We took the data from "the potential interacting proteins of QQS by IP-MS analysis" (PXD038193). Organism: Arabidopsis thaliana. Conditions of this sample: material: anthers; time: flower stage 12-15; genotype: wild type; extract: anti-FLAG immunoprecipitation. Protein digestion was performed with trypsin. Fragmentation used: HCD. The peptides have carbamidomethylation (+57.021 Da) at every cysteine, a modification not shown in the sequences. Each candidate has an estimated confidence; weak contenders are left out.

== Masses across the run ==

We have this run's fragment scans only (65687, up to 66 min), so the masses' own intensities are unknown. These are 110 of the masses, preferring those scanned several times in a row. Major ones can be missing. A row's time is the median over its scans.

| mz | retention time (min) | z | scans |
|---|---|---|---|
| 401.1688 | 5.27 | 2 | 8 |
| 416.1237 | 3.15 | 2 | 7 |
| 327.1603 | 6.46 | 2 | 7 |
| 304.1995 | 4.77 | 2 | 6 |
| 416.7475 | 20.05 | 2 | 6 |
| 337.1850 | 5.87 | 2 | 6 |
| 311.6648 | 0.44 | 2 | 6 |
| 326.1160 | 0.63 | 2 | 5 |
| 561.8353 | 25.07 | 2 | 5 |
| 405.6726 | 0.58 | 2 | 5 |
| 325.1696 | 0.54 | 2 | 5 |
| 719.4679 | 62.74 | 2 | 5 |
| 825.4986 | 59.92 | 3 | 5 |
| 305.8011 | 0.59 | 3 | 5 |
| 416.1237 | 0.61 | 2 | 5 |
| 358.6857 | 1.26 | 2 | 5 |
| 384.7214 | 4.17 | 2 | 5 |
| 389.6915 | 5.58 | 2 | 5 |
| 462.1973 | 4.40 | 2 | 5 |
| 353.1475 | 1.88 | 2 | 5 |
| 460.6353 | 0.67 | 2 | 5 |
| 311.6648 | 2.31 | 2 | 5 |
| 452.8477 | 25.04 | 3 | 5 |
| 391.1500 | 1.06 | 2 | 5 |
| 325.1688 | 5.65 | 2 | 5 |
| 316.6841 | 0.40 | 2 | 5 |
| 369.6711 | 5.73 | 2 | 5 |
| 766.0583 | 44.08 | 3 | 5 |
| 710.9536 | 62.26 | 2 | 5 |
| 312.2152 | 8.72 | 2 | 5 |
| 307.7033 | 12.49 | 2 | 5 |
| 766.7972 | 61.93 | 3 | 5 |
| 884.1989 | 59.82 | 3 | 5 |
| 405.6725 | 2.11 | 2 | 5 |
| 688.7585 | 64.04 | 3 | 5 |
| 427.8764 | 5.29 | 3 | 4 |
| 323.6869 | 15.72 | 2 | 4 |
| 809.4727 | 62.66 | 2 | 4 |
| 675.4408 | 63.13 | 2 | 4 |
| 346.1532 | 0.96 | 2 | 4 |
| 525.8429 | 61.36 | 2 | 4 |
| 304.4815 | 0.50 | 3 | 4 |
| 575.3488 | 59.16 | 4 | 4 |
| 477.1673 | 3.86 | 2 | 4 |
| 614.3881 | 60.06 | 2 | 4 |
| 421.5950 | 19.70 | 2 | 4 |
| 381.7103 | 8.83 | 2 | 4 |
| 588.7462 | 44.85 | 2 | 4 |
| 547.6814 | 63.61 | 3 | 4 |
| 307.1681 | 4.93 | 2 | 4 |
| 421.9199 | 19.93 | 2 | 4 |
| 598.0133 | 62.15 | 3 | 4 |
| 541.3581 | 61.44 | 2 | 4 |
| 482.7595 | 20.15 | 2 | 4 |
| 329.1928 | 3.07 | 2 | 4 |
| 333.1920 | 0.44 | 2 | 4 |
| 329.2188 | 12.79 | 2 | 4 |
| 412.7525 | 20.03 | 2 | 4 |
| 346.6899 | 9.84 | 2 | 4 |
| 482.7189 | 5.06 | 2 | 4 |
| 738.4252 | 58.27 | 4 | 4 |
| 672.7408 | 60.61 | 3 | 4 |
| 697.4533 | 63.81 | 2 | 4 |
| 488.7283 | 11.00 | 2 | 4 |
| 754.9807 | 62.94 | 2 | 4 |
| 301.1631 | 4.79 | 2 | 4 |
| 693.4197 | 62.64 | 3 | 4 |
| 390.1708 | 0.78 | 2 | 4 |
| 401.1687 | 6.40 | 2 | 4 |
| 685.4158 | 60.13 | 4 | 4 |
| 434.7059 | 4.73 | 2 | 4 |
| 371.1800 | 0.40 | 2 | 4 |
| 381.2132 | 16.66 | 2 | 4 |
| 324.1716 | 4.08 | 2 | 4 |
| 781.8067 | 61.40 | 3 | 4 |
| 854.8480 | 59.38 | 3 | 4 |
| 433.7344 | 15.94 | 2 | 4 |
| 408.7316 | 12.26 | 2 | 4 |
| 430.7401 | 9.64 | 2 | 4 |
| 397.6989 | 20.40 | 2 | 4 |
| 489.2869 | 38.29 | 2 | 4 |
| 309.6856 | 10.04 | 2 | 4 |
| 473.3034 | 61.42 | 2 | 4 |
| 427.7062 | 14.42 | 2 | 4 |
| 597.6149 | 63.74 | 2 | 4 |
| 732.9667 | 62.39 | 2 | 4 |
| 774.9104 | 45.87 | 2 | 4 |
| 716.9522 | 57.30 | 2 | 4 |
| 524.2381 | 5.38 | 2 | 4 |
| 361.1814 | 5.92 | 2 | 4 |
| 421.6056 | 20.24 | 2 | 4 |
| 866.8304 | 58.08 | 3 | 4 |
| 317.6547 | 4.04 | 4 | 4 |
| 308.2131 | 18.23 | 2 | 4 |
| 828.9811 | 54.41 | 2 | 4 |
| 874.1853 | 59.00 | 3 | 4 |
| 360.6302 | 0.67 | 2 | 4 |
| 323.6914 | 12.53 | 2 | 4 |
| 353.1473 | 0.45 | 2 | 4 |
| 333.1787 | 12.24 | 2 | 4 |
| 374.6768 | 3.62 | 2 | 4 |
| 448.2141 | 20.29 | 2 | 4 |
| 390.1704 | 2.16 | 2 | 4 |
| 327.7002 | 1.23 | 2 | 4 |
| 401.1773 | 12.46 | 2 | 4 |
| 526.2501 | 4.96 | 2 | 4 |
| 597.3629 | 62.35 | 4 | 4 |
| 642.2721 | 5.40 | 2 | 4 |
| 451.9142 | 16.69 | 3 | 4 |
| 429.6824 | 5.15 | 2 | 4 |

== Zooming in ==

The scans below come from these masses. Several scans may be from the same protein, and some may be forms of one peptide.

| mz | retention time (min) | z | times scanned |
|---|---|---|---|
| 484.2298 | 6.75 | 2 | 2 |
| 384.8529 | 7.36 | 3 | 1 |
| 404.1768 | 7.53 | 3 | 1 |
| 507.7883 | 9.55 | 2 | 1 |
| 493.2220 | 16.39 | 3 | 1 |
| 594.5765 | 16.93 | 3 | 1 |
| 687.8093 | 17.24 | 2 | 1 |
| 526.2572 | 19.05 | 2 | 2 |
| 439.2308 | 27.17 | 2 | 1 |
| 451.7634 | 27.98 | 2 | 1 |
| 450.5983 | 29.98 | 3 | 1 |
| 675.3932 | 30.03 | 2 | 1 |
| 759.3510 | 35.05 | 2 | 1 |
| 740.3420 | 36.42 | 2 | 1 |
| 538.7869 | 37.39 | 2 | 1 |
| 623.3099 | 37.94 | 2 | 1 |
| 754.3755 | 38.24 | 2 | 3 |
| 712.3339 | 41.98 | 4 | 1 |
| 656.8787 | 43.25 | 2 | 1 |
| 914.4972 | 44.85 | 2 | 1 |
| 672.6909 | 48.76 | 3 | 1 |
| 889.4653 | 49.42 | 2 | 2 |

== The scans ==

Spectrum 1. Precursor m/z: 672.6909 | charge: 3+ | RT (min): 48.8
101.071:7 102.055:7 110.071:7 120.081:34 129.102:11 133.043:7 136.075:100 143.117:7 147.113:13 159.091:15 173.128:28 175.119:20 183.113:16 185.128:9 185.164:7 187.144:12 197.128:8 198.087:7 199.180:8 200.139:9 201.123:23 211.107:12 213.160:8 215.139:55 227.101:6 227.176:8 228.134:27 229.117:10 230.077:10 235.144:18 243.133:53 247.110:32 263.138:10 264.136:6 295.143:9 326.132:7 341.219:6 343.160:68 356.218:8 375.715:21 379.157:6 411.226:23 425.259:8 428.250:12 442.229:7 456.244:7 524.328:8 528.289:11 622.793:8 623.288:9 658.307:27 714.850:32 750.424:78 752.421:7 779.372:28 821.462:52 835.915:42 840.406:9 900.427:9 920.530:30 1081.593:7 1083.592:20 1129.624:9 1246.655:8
Peak labels: [(175.119, "y1+ +R"), (425.259, "y3+ +LH"), (524.328, "y4+ +V"), (750.424, "y6+ +PE"), (375.715, "y6++"), (821.462, "y7+ +A"), (920.530, "y8+ +V"), (1083.592, "y9+ +Y"), (1246.655, "y10+ +Y"), (228.134, "b2+ +LN"), (343.160, "b3+ +D"), (456.244, "b4+ +I"), (211.107, "b2-NH3+"), (326.132, "b3-NH3+"), (200.139, "a2+"), (428.250, "a4+"), (185.164, "int. IV-CO"), (201.123, "int. DI-CO"), (213.160, "int. IV"), (227.101, "int. PE"), (229.117, "int. DI"), (230.077, "int. ND"), (235.144, "int. YV-CO"), (263.138, "int. YV"), (442.229, "int. NDIV"), (102.055, "immonium E"), (110.071, "immonium H"), (136.075, "immonium Y")]
Match: LNDIVGSAYYVAPEVLHR
Reliability: secure
Close rivals: -
From: CDPK-related kinase 1 (CRK1, O80673) (or a close relative)

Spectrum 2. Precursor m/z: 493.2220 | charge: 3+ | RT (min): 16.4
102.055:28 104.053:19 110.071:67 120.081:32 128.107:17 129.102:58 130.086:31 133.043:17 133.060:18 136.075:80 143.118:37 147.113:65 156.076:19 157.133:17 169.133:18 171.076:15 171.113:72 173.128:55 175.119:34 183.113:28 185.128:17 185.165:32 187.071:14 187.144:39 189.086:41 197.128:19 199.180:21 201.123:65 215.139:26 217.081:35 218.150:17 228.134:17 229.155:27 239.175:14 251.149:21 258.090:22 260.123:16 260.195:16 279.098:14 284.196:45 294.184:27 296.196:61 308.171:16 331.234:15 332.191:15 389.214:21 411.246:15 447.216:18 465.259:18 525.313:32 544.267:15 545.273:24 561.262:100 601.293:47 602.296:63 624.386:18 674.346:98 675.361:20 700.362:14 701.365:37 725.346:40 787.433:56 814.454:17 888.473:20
Peak labels: [(147.113, "y1+ +K"), (218.150, "y2+ +A"), (331.234, "y3+ +L"), (525.313, "y5+ +GH"), (624.386, "y6+ +V"), (258.090, "b2+ +PC"), (129.102, "y1-H2O+"), (130.086, "y1-NH3+"), (201.123, "y2-NH3+"), (308.171, "int. GHL"), (102.055, "immonium E"), (110.071, "immonium H"), (133.043, "immonium C(cam)"), (136.075, "immonium Y")]
Match: PCYSCGEVGHLAK
Reliability: secure
Close rivals: -
From: Cold shock domain-containing protein 3 (CSP3, Q94C69)

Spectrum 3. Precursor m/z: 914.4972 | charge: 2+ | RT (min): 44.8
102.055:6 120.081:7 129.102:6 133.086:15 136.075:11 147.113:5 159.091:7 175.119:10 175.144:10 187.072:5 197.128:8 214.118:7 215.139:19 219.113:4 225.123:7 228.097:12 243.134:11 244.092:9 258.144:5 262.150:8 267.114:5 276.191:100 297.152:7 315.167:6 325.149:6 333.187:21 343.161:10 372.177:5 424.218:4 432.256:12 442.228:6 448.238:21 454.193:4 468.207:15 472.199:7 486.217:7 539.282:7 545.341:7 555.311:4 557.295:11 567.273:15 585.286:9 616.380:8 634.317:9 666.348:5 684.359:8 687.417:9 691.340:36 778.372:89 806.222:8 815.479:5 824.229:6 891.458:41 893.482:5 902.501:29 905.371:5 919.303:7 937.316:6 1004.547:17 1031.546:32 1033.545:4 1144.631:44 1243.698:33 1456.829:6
Peak labels: [(175.119, "y1+ +R"), (262.150, "y2+ +S"), (333.187, "y3+ +A"), (432.256, "y4+ +V"), (545.341, "y5+ +L"), (616.380, "y6+ +A"), (687.417, "y7+ +A"), (815.479, "y8+ +Q"), (902.501, "y9+ +S"), (1031.546, "y10+ +E"), (1144.631, "y11+ +L"), (1243.698, "y12+ +V"), (1456.829, "y15+ +GGV"), (243.134, "b2+ +EI"), (372.177, "b3+ +E"), (486.217, "b5+ +GG"), (585.286, "b6+ +V"), (684.359, "b7+ +V"), (225.123, "b2-H2O+"), (468.207, "b5-H2O+"), (567.273, "b6-H2O+"), (666.348, "b7-H2O+"), (102.055, "a1+"), (215.139, "a2+"), (557.295, "a6+"), (214.118, "int. GGV"), (244.092, "int. EGG"), (258.144, "int. VAS"), (343.161, "int. EGGV")]
Match: EIEGGVVLESQAALVASR
Reliability: secure
Close rivals: -
From: ATP phosphoribosyltransferase 2, chloroplastic (HISN1B, Q8GSJ1) (or a close relative)

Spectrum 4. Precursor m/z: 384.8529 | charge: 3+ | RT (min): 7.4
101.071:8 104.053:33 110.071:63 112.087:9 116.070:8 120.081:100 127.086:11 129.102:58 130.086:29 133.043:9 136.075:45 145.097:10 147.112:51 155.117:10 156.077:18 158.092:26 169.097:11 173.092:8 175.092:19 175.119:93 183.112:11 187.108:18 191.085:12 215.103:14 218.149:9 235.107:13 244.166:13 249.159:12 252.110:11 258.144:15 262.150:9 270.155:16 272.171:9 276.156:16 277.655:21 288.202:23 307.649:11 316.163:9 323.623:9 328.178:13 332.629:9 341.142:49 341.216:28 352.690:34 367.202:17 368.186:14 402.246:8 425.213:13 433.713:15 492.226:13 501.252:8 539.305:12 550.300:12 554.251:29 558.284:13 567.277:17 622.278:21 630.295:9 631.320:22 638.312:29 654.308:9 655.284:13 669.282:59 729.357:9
Peak labels: [(147.112, "y1+ +K"), (244.166, "y2+ +P"), (341.216, "y3+ +P"), (501.252, "y4+ +C"), (630.295, "y5+ +E"), (729.357, "y6+ +V"), (433.713, "y7++ +H"), (173.092, "b2+ +AT"), (129.102, "y1-H2O+"), (130.086, "y1-NH3+"), (145.097, "a2+"), (110.071, "immonium H"), (133.043, "immonium C(cam)")]
Match: ATNHVECPPK
Reliability: secure
Close rivals: -
From: Putative clathrin assembly protein At2g01600 (At2g01600, Q8LBH2) (or a close relative)

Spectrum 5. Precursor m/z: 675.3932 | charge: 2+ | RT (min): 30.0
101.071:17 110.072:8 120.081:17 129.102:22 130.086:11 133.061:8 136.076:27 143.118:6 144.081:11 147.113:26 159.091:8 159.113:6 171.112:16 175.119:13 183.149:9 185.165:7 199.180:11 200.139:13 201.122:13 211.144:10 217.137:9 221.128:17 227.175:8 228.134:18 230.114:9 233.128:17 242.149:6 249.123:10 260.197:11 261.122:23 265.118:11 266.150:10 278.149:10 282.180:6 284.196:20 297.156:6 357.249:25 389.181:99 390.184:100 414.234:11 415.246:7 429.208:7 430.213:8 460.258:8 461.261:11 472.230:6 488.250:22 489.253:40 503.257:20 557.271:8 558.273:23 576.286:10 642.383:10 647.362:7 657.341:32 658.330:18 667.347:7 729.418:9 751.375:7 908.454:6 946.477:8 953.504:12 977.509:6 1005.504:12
Peak labels: [(147.113, "y1+ +K"), (260.197, "y2+ +I"), (642.383, "y6+"), (729.418, "y7+ +S"), (953.504, "y9+ +SH"), (171.112, "b2+ +VA"), (284.196, "b3+ +L"), (977.509, "b10+"), (489.253, "b10++"), (129.102, "y1-H2O+"), (130.086, "y1-NH3+"), (143.118, "a2+"), (110.072, "immonium H")]
Match: VALISHSPGDIIK
Reliability: secure
Close rivals: -
From: Lipoamide acyltransferase component of branched-chain alpha-keto acid dehydrogenase complex, mitochondrial (BCE2, Q9M7Z1)

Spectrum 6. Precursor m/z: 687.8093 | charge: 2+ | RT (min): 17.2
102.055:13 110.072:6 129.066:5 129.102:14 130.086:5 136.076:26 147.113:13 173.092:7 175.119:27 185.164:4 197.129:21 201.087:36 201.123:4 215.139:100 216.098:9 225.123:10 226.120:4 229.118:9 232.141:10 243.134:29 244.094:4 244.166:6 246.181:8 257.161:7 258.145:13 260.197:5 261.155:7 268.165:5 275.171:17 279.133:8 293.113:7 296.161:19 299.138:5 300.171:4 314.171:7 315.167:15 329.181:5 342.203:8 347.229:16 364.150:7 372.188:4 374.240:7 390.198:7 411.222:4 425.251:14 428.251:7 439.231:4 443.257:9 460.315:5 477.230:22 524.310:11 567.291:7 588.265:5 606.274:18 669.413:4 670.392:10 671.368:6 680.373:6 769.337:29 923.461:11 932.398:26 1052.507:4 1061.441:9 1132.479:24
Peak labels: [(147.113, "y1+ +K"), (275.171, "y2+ +Q"), (390.198, "y3+ +D"), (477.230, "y4+ +S"), (932.398, "y7+ +YYE"), (1061.441, "y8+ +E"), (1132.479, "y9+ +A"), (243.134, "b2+ +EI"), (314.171, "b3+ +A"), (606.274, "b5+ +EY"), (769.337, "b6+ +Y"), (129.102, "y1-H2O+"), (130.086, "y1-NH3+"), (257.161, "y2-H2O+"), (258.145, "y2-NH3+"), (372.188, "y3-H2O+"), (225.123, "b2-H2O+"), (296.161, "b3-H2O+"), (588.265, "b5-H2O+"), (102.055, "a1+"), (215.139, "a2+"), (173.092, "int. AE-CO"), (201.087, "int. AE"), (216.098, "int. DQ-CO"), (244.094, "int. DQ"), (293.113, "int. EY"), (364.150, "int. AEY"), (136.076, "immonium Y")]
Match: EIAEYYESDQK
Reliability: secure
Close rivals: -
From: Alpha-soluble NSF attachment protein 2 (ASNAP2, Q9SPE6)

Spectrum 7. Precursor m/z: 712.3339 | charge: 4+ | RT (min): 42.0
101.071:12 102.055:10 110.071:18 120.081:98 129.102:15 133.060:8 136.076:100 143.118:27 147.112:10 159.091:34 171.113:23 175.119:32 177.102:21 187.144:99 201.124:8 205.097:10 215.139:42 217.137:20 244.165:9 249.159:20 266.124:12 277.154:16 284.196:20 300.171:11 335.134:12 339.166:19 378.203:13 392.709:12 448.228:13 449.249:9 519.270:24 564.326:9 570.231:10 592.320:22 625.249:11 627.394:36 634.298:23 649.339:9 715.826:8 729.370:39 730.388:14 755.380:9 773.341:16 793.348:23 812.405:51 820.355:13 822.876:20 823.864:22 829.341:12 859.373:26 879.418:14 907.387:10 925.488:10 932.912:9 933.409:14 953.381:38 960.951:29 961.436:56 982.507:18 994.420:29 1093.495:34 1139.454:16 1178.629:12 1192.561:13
Peak labels: [(175.119, "y1+ +R"), (448.228, "y3+ +CI"), (519.270, "y4+ +A"), (634.298, "y5+ +D"), (820.355, "y7+ +GE"), (907.387, "y8+ +S"), (994.420, "y9+ +S"), (1093.495, "y10+ +V"), (1192.561, "y11+ +V"), (823.864, "y15++"), (859.373, "y16++ +A"), (932.912, "y17++ +F"), (266.124, "b3+ +GAH"), (592.320, "b7+"), (755.380, "b8+ +Y"), (812.405, "b9+ +G"), (925.488, "b10+ +L"), (982.507, "b11+ +G"), (101.071, "a2+"), (564.326, "a7+"), (143.118, "int. LG-CO"), (171.113, "int. LG"), (177.102, "int. GF-CO"), (205.097, "int. GF"), (102.055, "immonium E"), (110.071, "immonium H"), (120.081, "immonium F"), (136.076, "immonium Y"), (933.409, "y17++ M+1")]
Match: GAHLGGVYGLGFADDSHVVSSGEDACIR
Reliability: secure
Close rivals: -
From: Actin-interacting protein 1-2 (AIP1-2, Q9LV35)

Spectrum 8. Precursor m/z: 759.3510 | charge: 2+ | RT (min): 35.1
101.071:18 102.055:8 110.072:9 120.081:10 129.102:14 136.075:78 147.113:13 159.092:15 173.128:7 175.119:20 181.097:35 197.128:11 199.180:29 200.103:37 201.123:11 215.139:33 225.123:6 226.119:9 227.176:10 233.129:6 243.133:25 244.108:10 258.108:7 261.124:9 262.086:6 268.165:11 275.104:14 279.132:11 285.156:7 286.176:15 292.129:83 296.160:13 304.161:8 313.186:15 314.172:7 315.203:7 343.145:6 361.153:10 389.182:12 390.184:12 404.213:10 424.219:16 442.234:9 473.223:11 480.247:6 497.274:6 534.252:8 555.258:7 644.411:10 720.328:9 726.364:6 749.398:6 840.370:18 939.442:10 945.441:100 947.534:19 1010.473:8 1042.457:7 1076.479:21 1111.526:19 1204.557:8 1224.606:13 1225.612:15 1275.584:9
Peak labels: [(175.119, "y1+ +R"), (304.161, "y2+ +E"), (534.252, "y4+ +TE"), (720.328, "y5+ +W"), (945.441, "y7+ +PQ"), (473.223, "y7++"), (1076.479, "y8+ +M"), (1204.557, "y9+ +Q"), (1275.584, "y10+ +A"), (243.133, "b2+ +EL"), (314.172, "b3+ +A"), (442.234, "b4+ +Q"), (225.123, "b2-H2O+"), (296.160, "b3-H2O+"), (424.219, "b4-H2O+"), (555.258, "b5-H2O+"), (102.055, "a1+"), (215.139, "a2+"), (286.176, "a3+"), (313.186, "int. LAQ"), (101.071, "immonium Q"), (159.092, "immonium W")]
Match: ELAQMPQWTEER
Reliability: probable
Close rivals: -
From: ATP phosphoribosyltransferase 2, chloroplastic (HISN1B, Q8GSJ1)

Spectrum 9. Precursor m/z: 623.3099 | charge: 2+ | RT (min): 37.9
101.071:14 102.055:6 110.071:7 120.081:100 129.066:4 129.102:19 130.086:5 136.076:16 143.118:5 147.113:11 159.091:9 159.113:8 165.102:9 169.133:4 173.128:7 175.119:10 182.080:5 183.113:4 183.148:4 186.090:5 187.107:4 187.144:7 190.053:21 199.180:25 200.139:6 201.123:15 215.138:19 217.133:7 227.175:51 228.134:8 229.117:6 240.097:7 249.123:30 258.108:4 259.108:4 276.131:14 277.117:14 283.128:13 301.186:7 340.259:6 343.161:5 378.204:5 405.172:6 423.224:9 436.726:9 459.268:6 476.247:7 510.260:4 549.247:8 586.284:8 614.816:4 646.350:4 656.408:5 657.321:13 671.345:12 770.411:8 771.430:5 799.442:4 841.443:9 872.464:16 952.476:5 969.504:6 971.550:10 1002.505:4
Peak labels: [(147.113, "y1+ +K"), (423.224, "y3+ +FE"), (586.284, "y4+ +Y"), (657.321, "y5+ +A"), (770.411, "y6+ +I"), (841.443, "y7+ +A"), (969.504, "y8+ +Q"), (277.117, "b2+ +FE"), (405.172, "b3+ +Q"), (129.102, "y1-H2O+"), (130.086, "y1-NH3+"), (952.476, "y8-NH3+"), (476.247, "y8-H2O++"), (259.108, "b2-H2O+"), (249.123, "a2+"), (101.071, "immonium Q"), (102.055, "immonium E"), (120.081, "immonium F"), (136.076, "immonium Y")]
Match: FEQAIAYFEK
Reliability: secure
Close rivals: -
From: Alpha-soluble NSF attachment protein 2 (ASNAP2, Q9SPE6)

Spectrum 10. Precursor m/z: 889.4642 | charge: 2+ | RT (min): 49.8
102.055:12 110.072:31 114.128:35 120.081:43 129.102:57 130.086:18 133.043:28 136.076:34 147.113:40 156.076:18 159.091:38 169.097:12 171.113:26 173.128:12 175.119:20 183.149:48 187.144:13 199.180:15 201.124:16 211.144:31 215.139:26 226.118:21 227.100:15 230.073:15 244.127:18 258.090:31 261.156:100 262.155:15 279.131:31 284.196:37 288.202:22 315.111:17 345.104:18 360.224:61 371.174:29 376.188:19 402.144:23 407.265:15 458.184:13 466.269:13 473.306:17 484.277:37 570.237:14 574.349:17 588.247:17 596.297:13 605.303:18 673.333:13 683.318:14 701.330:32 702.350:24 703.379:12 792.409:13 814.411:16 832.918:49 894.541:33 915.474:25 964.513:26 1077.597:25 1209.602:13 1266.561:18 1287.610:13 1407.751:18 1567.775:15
Peak labels: [(147.113, "y1+ +K"), (261.156, "y2+ +N"), (360.224, "y3+ +V"), (473.306, "y4+ +I"), (964.513, "y8+"), (1077.597, "y9+ +I"), (1407.751, "y13+"), (1567.775, "y14+ +C"), (832.918, "y15++ +P"), (211.144, "b2+ +LP"), (371.174, "b3+ +C"), (701.330, "b7+"), (814.411, "b8+ +I"), (129.102, "y1-H2O+"), (130.086, "y1-NH3+"), (244.127, "y2-NH3+"), (683.318, "b7-H2O+"), (1287.610, "b12-H2O+"), (183.149, "a2+"), (673.333, "a7+"), (315.111, "int. PCG"), (402.144, "int. PCGS"), (588.247, "int. PCGSSV"), (102.055, "immonium E"), (120.081, "immonium F"), (133.043, "immonium C(cam)")]
Match: LPCGSSVINFETIVNK
Reliability: secure
Close rivals: -
From: UDP-glycosyltransferase 85A3 (UGT85A3, Q9LMF1)

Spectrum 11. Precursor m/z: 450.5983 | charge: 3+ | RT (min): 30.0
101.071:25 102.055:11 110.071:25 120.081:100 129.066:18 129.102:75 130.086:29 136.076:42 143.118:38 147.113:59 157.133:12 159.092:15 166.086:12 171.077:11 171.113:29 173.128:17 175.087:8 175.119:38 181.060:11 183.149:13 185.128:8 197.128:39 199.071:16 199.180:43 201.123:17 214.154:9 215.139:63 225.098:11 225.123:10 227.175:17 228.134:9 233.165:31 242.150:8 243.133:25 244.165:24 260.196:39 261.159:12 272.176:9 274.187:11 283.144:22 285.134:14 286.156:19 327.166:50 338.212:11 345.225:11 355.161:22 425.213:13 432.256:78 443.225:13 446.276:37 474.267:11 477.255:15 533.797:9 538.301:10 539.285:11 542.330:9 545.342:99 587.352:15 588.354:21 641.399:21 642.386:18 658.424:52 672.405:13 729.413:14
The same neutral mass as scan 5, in a different charge state and at about the same time. Recurring here: scan 5's b2+, y1+, y2+, y6+ and y7+.
Peak labels: [(147.113, "y1+ +K"), (260.196, "y2+ +I"), (642.386, "y6+"), (729.413, "y7+ +S"), (477.255, "y9++ +SH"), (533.797, "y10++ +I"), (171.113, "b2+ +VA"), (129.102, "y1-H2O+"), (130.086, "y1-NH3+"), (143.118, "a2+"), (110.071, "immonium H")]
Match: VALISHSPGDIIK
Reliability: secure
Close rivals: -
From: Lipoamide acyltransferase component of branched-chain alpha-keto acid dehydrogenase complex, mitochondrial (BCE2, Q9M7Z1)

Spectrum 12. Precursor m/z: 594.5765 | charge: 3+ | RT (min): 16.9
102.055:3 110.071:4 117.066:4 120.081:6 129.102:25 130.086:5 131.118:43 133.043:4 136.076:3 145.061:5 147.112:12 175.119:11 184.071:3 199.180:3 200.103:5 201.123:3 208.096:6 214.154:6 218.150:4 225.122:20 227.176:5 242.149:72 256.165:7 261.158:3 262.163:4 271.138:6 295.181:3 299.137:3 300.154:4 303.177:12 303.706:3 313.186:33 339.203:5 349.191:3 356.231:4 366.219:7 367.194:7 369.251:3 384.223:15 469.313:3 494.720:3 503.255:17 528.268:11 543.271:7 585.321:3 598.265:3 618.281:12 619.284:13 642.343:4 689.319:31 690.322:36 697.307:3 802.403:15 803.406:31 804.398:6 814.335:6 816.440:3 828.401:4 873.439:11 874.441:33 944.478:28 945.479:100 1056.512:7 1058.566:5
Peak labels: [(147.112, "y1+ +K"), (218.150, "y2+ +A"), (349.191, "y3+ +M"), (543.271, "y5+ +GH"), (642.343, "y6+ +V"), (828.401, "y8+ +GE"), (494.720, "y9++ +C"), (145.061, "b2+ +GS"), (129.102, "y1-H2O+"), (130.086, "y1-NH3+"), (201.123, "y2-NH3+"), (184.071, "b3-H2O+"), (117.066, "a2+"), (102.055, "immonium E"), (110.071, "immonium H"), (120.081, "immonium F"), (133.043, "immonium C(cam)")]
Match: GSGGNCFNCGEVGHMAK
Reliability: probable
Close rivals: -
From: Cold shock domain-containing protein 3 (CSP3, Q94C69)

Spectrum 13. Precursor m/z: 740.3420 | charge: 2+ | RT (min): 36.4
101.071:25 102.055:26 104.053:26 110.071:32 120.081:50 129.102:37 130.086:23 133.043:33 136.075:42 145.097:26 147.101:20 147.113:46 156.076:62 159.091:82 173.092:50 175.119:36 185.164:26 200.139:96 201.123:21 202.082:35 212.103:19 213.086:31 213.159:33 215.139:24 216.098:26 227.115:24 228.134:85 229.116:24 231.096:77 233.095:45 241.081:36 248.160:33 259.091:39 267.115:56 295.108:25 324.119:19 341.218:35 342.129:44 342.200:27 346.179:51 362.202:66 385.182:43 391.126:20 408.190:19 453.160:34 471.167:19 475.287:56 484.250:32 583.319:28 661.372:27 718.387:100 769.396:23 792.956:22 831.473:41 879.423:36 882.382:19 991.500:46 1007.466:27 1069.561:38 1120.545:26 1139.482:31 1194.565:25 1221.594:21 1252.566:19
Peak labels: [(147.113, "y1+ +K"), (248.160, "y2+ +T"), (362.202, "y3+ +N"), (475.287, "y4+ +L"), (661.372, "y5+ +W"), (718.387, "y6+ +G"), (831.473, "y7+ +L"), (991.500, "y8+ +C"), (1120.545, "y9+ +E"), (1221.594, "y10+ +T"), (259.091, "b2+ +EE"), (129.102, "y1-H2O+"), (130.086, "y1-NH3+"), (241.081, "b2-H2O+"), (342.129, "b3-H2O+"), (471.167, "b4-H2O+"), (102.055, "a1+"), (231.096, "a2+"), (391.126, "int. TEC"), (133.043, "immonium C(cam)"), (159.091, "immonium W")]
Match: EETECLGWLNTK
Reliability: secure
Close rivals: -
From: UDP-glycosyltransferase 85A3 (UGT85A3, Q9LMF1)

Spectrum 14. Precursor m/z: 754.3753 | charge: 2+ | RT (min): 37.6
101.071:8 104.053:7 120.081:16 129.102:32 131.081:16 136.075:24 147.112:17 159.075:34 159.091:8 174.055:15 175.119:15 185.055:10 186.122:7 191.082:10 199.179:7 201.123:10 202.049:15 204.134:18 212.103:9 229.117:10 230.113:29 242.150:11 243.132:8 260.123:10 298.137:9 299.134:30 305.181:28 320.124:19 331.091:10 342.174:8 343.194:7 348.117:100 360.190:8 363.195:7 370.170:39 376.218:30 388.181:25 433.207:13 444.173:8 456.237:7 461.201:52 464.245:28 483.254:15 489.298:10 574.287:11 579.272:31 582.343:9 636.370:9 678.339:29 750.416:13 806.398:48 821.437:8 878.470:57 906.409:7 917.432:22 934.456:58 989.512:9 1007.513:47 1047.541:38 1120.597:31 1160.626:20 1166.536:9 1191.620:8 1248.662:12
Peak labels: no ion series assigned
Match: unassigned

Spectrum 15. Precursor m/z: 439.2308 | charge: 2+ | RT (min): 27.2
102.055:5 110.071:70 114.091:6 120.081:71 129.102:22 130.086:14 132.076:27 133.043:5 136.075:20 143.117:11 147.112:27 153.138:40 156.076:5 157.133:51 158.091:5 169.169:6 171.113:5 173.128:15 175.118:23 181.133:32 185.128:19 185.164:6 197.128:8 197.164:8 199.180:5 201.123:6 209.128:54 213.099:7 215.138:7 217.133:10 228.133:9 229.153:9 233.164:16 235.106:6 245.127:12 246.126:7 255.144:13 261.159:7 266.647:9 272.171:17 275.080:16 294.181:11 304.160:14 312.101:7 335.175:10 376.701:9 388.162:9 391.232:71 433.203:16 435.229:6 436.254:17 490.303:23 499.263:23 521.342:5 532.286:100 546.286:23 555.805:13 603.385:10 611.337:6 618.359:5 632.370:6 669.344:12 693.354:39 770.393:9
Peak labels: [(147.112, "y1+ +K"), (294.181, "y2+ +F"), (391.232, "y3+ +P"), (490.303, "y4+ +V"), (603.385, "y5+ +L"), (275.080, "b2+ +NC"), (388.162, "b3+ +L"), (129.102, "y1-H2O+"), (130.086, "y1-NH3+"), (120.081, "immonium F"), (133.043, "immonium C(cam)")]
Match: NCLVPFK
Reliability: probable
Close rivals: -
From: UDP-glycosyltransferase 85A3 (UGT85A3, Q9LMF1)

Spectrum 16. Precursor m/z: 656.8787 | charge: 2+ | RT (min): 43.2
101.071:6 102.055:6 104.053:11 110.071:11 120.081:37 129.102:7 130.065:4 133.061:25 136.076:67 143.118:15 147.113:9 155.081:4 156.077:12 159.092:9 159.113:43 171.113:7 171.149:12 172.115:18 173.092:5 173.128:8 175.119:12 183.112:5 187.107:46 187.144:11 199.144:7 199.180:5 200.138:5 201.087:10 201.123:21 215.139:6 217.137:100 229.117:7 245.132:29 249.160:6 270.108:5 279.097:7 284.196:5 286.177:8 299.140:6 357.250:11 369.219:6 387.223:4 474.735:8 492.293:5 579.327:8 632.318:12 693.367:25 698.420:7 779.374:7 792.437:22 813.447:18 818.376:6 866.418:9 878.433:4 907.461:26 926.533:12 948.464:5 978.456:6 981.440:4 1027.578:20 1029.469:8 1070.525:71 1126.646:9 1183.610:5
Peak labels: [(147.113, "y1+ +K"), (357.250, "y3+ +PL"), (698.420, "y6+ +LNN"), (813.447, "y7+ +D"), (926.533, "y8+ +L"), (1027.578, "y9+ +T"), (1126.646, "y10+ +V"), (187.107, "b2+ +SV"), (286.177, "b3+ +V"), (387.223, "b4+ +T"), (129.102, "y1-H2O+"), (159.113, "a2+")]
Match: SVVTLDLNNPLK
Reliability: secure
Close rivals: -
From: Actin-interacting protein 1-2 (AIP1-2, Q9LV35)
Probable second peptide in the scan: MIYDVNSGLFR (2+), giving y1+ 175.119, b2+ 245.132, y4+ 492.293, y5+ 579.327, y6+ 693.367, y7+ 792.437, y8+ 907.461, y9+ 1070.525, y10+ 1183.610

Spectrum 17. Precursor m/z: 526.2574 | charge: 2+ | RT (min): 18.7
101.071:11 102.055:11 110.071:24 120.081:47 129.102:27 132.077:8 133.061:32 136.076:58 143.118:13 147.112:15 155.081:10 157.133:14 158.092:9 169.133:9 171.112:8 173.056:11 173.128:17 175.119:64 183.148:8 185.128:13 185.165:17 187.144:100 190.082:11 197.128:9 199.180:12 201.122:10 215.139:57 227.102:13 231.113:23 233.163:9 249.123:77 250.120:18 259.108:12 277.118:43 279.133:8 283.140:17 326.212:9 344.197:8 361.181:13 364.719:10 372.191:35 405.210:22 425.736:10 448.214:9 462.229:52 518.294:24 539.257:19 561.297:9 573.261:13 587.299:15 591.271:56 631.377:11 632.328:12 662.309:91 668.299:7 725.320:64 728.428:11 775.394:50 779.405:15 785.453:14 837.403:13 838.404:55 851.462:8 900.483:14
Peak labels: [(175.119, "y1+ +R"), (361.181, "y3+ +AD"), (462.229, "y4+ +T"), (591.271, "y5+ +E"), (662.309, "y6+ +A"), (775.394, "y7+ +L"), (277.118, "b2+ +EF"), (158.092, "y1-NH3+"), (573.261, "y5-H2O+"), (259.108, "b2-H2O+"), (372.191, "b3-H2O+"), (102.055, "a1+"), (249.123, "a2+"), (120.081, "immonium F")]
Match: EFLAETADR
Reliability: secure
Close rivals: -
From: UDP-glycosyltransferase 85A3 (UGT85A3, Q9LMF1)
Probable second peptide in the scan: KKPEPVDGPLLTER (3+), giving y3+ 405.210, y4+ 518.294, y5+ 631.377, y6+ 728.428, y7+ 785.453, b8+ 851.462, y8+ 900.483

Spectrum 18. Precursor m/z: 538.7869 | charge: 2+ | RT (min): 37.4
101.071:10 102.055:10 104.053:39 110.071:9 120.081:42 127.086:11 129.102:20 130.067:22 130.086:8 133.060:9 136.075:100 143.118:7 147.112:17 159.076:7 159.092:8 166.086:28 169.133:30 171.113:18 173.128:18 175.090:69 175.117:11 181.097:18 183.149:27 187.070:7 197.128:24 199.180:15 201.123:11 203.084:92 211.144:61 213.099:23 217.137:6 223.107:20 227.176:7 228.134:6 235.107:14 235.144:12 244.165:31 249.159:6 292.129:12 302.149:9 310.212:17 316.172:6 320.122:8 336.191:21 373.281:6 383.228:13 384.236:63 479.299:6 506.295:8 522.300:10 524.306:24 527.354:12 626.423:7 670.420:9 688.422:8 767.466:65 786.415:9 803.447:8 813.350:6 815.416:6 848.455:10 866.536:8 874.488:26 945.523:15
Peak labels: [(147.112, "y1+ +K"), (373.281, "y3+ +LL"), (688.422, "y6+ +SLD"), (803.447, "y7+ +D"), (874.488, "y8+ +A"), (945.523, "y9+ +A"), (203.084, "b2+ +MA"), (129.102, "y1-H2O+"), (130.086, "y1-NH3+"), (786.415, "y7-NH3+"), (175.090, "a2+"), (104.053, "immonium M")]
Match: MAADSLDLLK
Reliability: secure
Close rivals: -
From: ATP phosphoribosyltransferase 2, chloroplastic (HISN1B, Q8GSJ1)

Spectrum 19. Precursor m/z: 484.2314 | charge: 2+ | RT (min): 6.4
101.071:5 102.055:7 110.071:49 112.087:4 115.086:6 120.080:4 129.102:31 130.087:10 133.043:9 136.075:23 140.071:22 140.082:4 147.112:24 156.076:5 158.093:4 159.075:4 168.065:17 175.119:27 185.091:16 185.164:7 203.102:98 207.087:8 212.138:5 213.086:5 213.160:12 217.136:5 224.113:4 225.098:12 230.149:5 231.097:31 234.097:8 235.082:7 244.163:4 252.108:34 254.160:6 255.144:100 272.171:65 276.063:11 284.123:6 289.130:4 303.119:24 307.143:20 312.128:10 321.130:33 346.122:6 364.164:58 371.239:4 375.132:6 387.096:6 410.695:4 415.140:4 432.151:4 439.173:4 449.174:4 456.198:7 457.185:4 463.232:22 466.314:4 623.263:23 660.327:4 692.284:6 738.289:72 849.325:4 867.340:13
Peak labels: no ion series assigned
Match: unknown
Some peaks fit a peptide that may have been co-isolated: TEDCVGCK (2+), giving y1+ 147.112, b2+ 231.097, y2+ 307.143, b3+ 346.122, y3+ 364.164, y4+ 463.232, y5+ 623.263, y6+ 738.289

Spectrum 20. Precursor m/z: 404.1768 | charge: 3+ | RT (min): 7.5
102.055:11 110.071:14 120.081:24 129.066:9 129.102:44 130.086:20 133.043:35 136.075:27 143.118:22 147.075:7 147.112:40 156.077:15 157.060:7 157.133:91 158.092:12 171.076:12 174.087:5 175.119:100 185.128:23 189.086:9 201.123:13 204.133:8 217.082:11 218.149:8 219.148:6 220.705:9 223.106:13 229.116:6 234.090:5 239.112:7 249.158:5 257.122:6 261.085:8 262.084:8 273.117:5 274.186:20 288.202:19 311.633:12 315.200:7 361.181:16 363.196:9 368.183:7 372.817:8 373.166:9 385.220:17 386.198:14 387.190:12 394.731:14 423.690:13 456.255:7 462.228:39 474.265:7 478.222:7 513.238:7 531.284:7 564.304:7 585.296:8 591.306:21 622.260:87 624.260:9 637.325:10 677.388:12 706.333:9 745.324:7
Peak labels: [(147.112, "y1+ +K"), (385.220, "y3+ +TH"), (456.255, "y4+ +A"), (585.296, "y5+ +E"), (745.324, "y6+ +C"), (373.166, "y6++"), (423.690, "y7++ +T"), (129.102, "y1-H2O+"), (130.086, "y1-NH3+"), (174.087, "a2+"), (102.055, "immonium E"), (110.071, "immonium H"), (133.043, "immonium C(cam)"), (136.075, "immonium Y")]
Match: NSYTCEATHK
Reliability: probable
Close rivals: -

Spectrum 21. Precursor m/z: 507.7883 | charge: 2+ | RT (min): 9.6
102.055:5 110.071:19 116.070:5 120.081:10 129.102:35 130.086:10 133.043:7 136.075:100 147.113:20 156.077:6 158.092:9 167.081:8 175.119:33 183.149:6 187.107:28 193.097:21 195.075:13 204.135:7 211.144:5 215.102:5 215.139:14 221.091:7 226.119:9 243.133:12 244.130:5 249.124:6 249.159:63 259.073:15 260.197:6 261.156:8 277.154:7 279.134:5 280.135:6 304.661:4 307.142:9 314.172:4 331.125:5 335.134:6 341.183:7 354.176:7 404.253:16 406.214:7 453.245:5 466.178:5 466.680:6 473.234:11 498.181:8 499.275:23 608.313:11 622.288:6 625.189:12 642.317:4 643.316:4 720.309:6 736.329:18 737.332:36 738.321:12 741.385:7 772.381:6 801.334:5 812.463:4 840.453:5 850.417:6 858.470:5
Peak labels: [(175.119, "y1+ +R"), (858.470, "y8+"), (642.317, "b6+"), (741.385, "b7+ +V"), (840.453, "b8+ +V"), (158.092, "y1-NH3+"), (812.463, "a8+"), (499.275, "precursor-NH3++"), (102.055, "immonium E")]
Match: RGEVEAVVR
Reliability: probable
Close rivals: -
From: UDP-glycosyltransferase 85A3 (UGT85A3, Q9LMF1)

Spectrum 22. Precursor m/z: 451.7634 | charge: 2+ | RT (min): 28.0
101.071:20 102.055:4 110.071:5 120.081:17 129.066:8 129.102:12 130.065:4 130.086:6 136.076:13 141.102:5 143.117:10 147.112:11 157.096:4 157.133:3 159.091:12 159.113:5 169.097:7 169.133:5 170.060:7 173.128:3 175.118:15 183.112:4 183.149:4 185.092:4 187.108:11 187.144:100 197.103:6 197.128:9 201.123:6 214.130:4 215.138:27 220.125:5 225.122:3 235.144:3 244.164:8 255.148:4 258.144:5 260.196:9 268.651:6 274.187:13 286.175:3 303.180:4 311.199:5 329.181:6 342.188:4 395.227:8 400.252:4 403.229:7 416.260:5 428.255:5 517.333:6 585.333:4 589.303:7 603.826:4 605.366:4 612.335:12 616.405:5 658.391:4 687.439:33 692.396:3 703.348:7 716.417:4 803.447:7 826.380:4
Peak labels: [(147.112, "y1+ +K"), (716.417, "y6+"), (803.447, "y7+ +S"), (187.108, "b2+ +VS"), (286.175, "b3+ +V"), (129.102, "y1-H2O+"), (130.086, "y1-NH3+"), (258.144, "y2-H2O+"), (169.097, "b2-H2O+"), (159.113, "a2+"), (102.055, "immonium E")]
Match: VSVDLLEK
Reliability: probable
Close rivals: -
From: Microtubule-associated protein RP/EB family member 1B (EB1B, Q9FJJ5)

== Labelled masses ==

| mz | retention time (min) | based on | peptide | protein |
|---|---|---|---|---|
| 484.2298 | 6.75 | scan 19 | unassigned | - |
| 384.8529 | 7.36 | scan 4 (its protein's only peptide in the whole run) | ATNHVECPPK | At2g01600 (or a close relative) (rests on one peptide) |
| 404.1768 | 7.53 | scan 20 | NSYTCEATHK | - |
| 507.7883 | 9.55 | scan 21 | RGEVEAVVR | UGT85A3 |
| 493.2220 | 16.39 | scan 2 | PCYSCGEVGHLAK | CSP3 |
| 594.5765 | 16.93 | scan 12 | GSGGNCFNCGEVGHMAK | CSP3 |
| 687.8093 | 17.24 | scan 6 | EIAEYYESDQK | ASNAP2 |
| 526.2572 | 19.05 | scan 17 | EFLAETADR | UGT85A3 |
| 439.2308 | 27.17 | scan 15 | NCLVPFK | UGT85A3 |
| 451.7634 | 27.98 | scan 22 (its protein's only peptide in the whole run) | VSVDLLEK | EB1B (rests on one peptide) |
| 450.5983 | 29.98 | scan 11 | VALISHSPGDIIK | BCE2 |
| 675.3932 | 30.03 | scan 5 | VALISHSPGDIIK | BCE2 |
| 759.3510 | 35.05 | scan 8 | ELAQMPQWTEER | HISN1B |
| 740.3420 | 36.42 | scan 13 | EETECLGWLNTK | UGT85A3 |
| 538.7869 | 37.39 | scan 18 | MAADSLDLLK | HISN1B |
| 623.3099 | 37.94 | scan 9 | FEQAIAYFEK | ASNAP2 |
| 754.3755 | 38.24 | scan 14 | unassigned | - |
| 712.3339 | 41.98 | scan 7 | GAHLGGVYGLGFADDSHVVSSGEDACIR | AIP1-2 |
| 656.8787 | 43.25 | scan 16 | SVVTLDLNNPLK | AIP1-2 |
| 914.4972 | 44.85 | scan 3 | EIEGGVVLESQAALVASR | HISN1B (or a close relative) |
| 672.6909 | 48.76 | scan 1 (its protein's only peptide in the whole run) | LNDIVGSAYYVAPEVLHR | CRK1 (or a close relative) (rests on one peptide) |
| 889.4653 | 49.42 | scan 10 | LPCGSSVINFETIVNK | UGT85A3 |

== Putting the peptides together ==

- Scans 2 and 12: 2 peptides of Cold shock domain-containing protein 3 (CSP3, Q94C69). These scans cover residues 91-107 and 162-174 of its 301 residues.
- Scans 3, 8 and 18: 3 peptides of ATP phosphoribosyltransferase 2, chloroplastic (HISN1B, Q8GSJ1). These scans cover residues 90-99, 194-205 and 267-284 of its 413 residues. 1 of the peptides could also come from a close relative.
- Scans 6 and 9: 2 peptides of Alpha-soluble NSF attachment protein 2 (ASNAP2, Q9SPE6). These scans cover residues 117-137 of its 289 residues.
- Scans 7 and 16: 2 peptides of Actin-interacting protein 1-2 (AIP1-2, Q9LV35). These scans cover residues 37-48 and 575-602 of its 609 residues.
- Scans 10, 13, 15, 17 and 21: 5 peptides of UDP-glycosyltransferase 85A3 (UGT85A3, Q9LMF1). These scans cover residues 99-105, 283-294, 348-356, 428-436 and 464-479 of its 488 residues.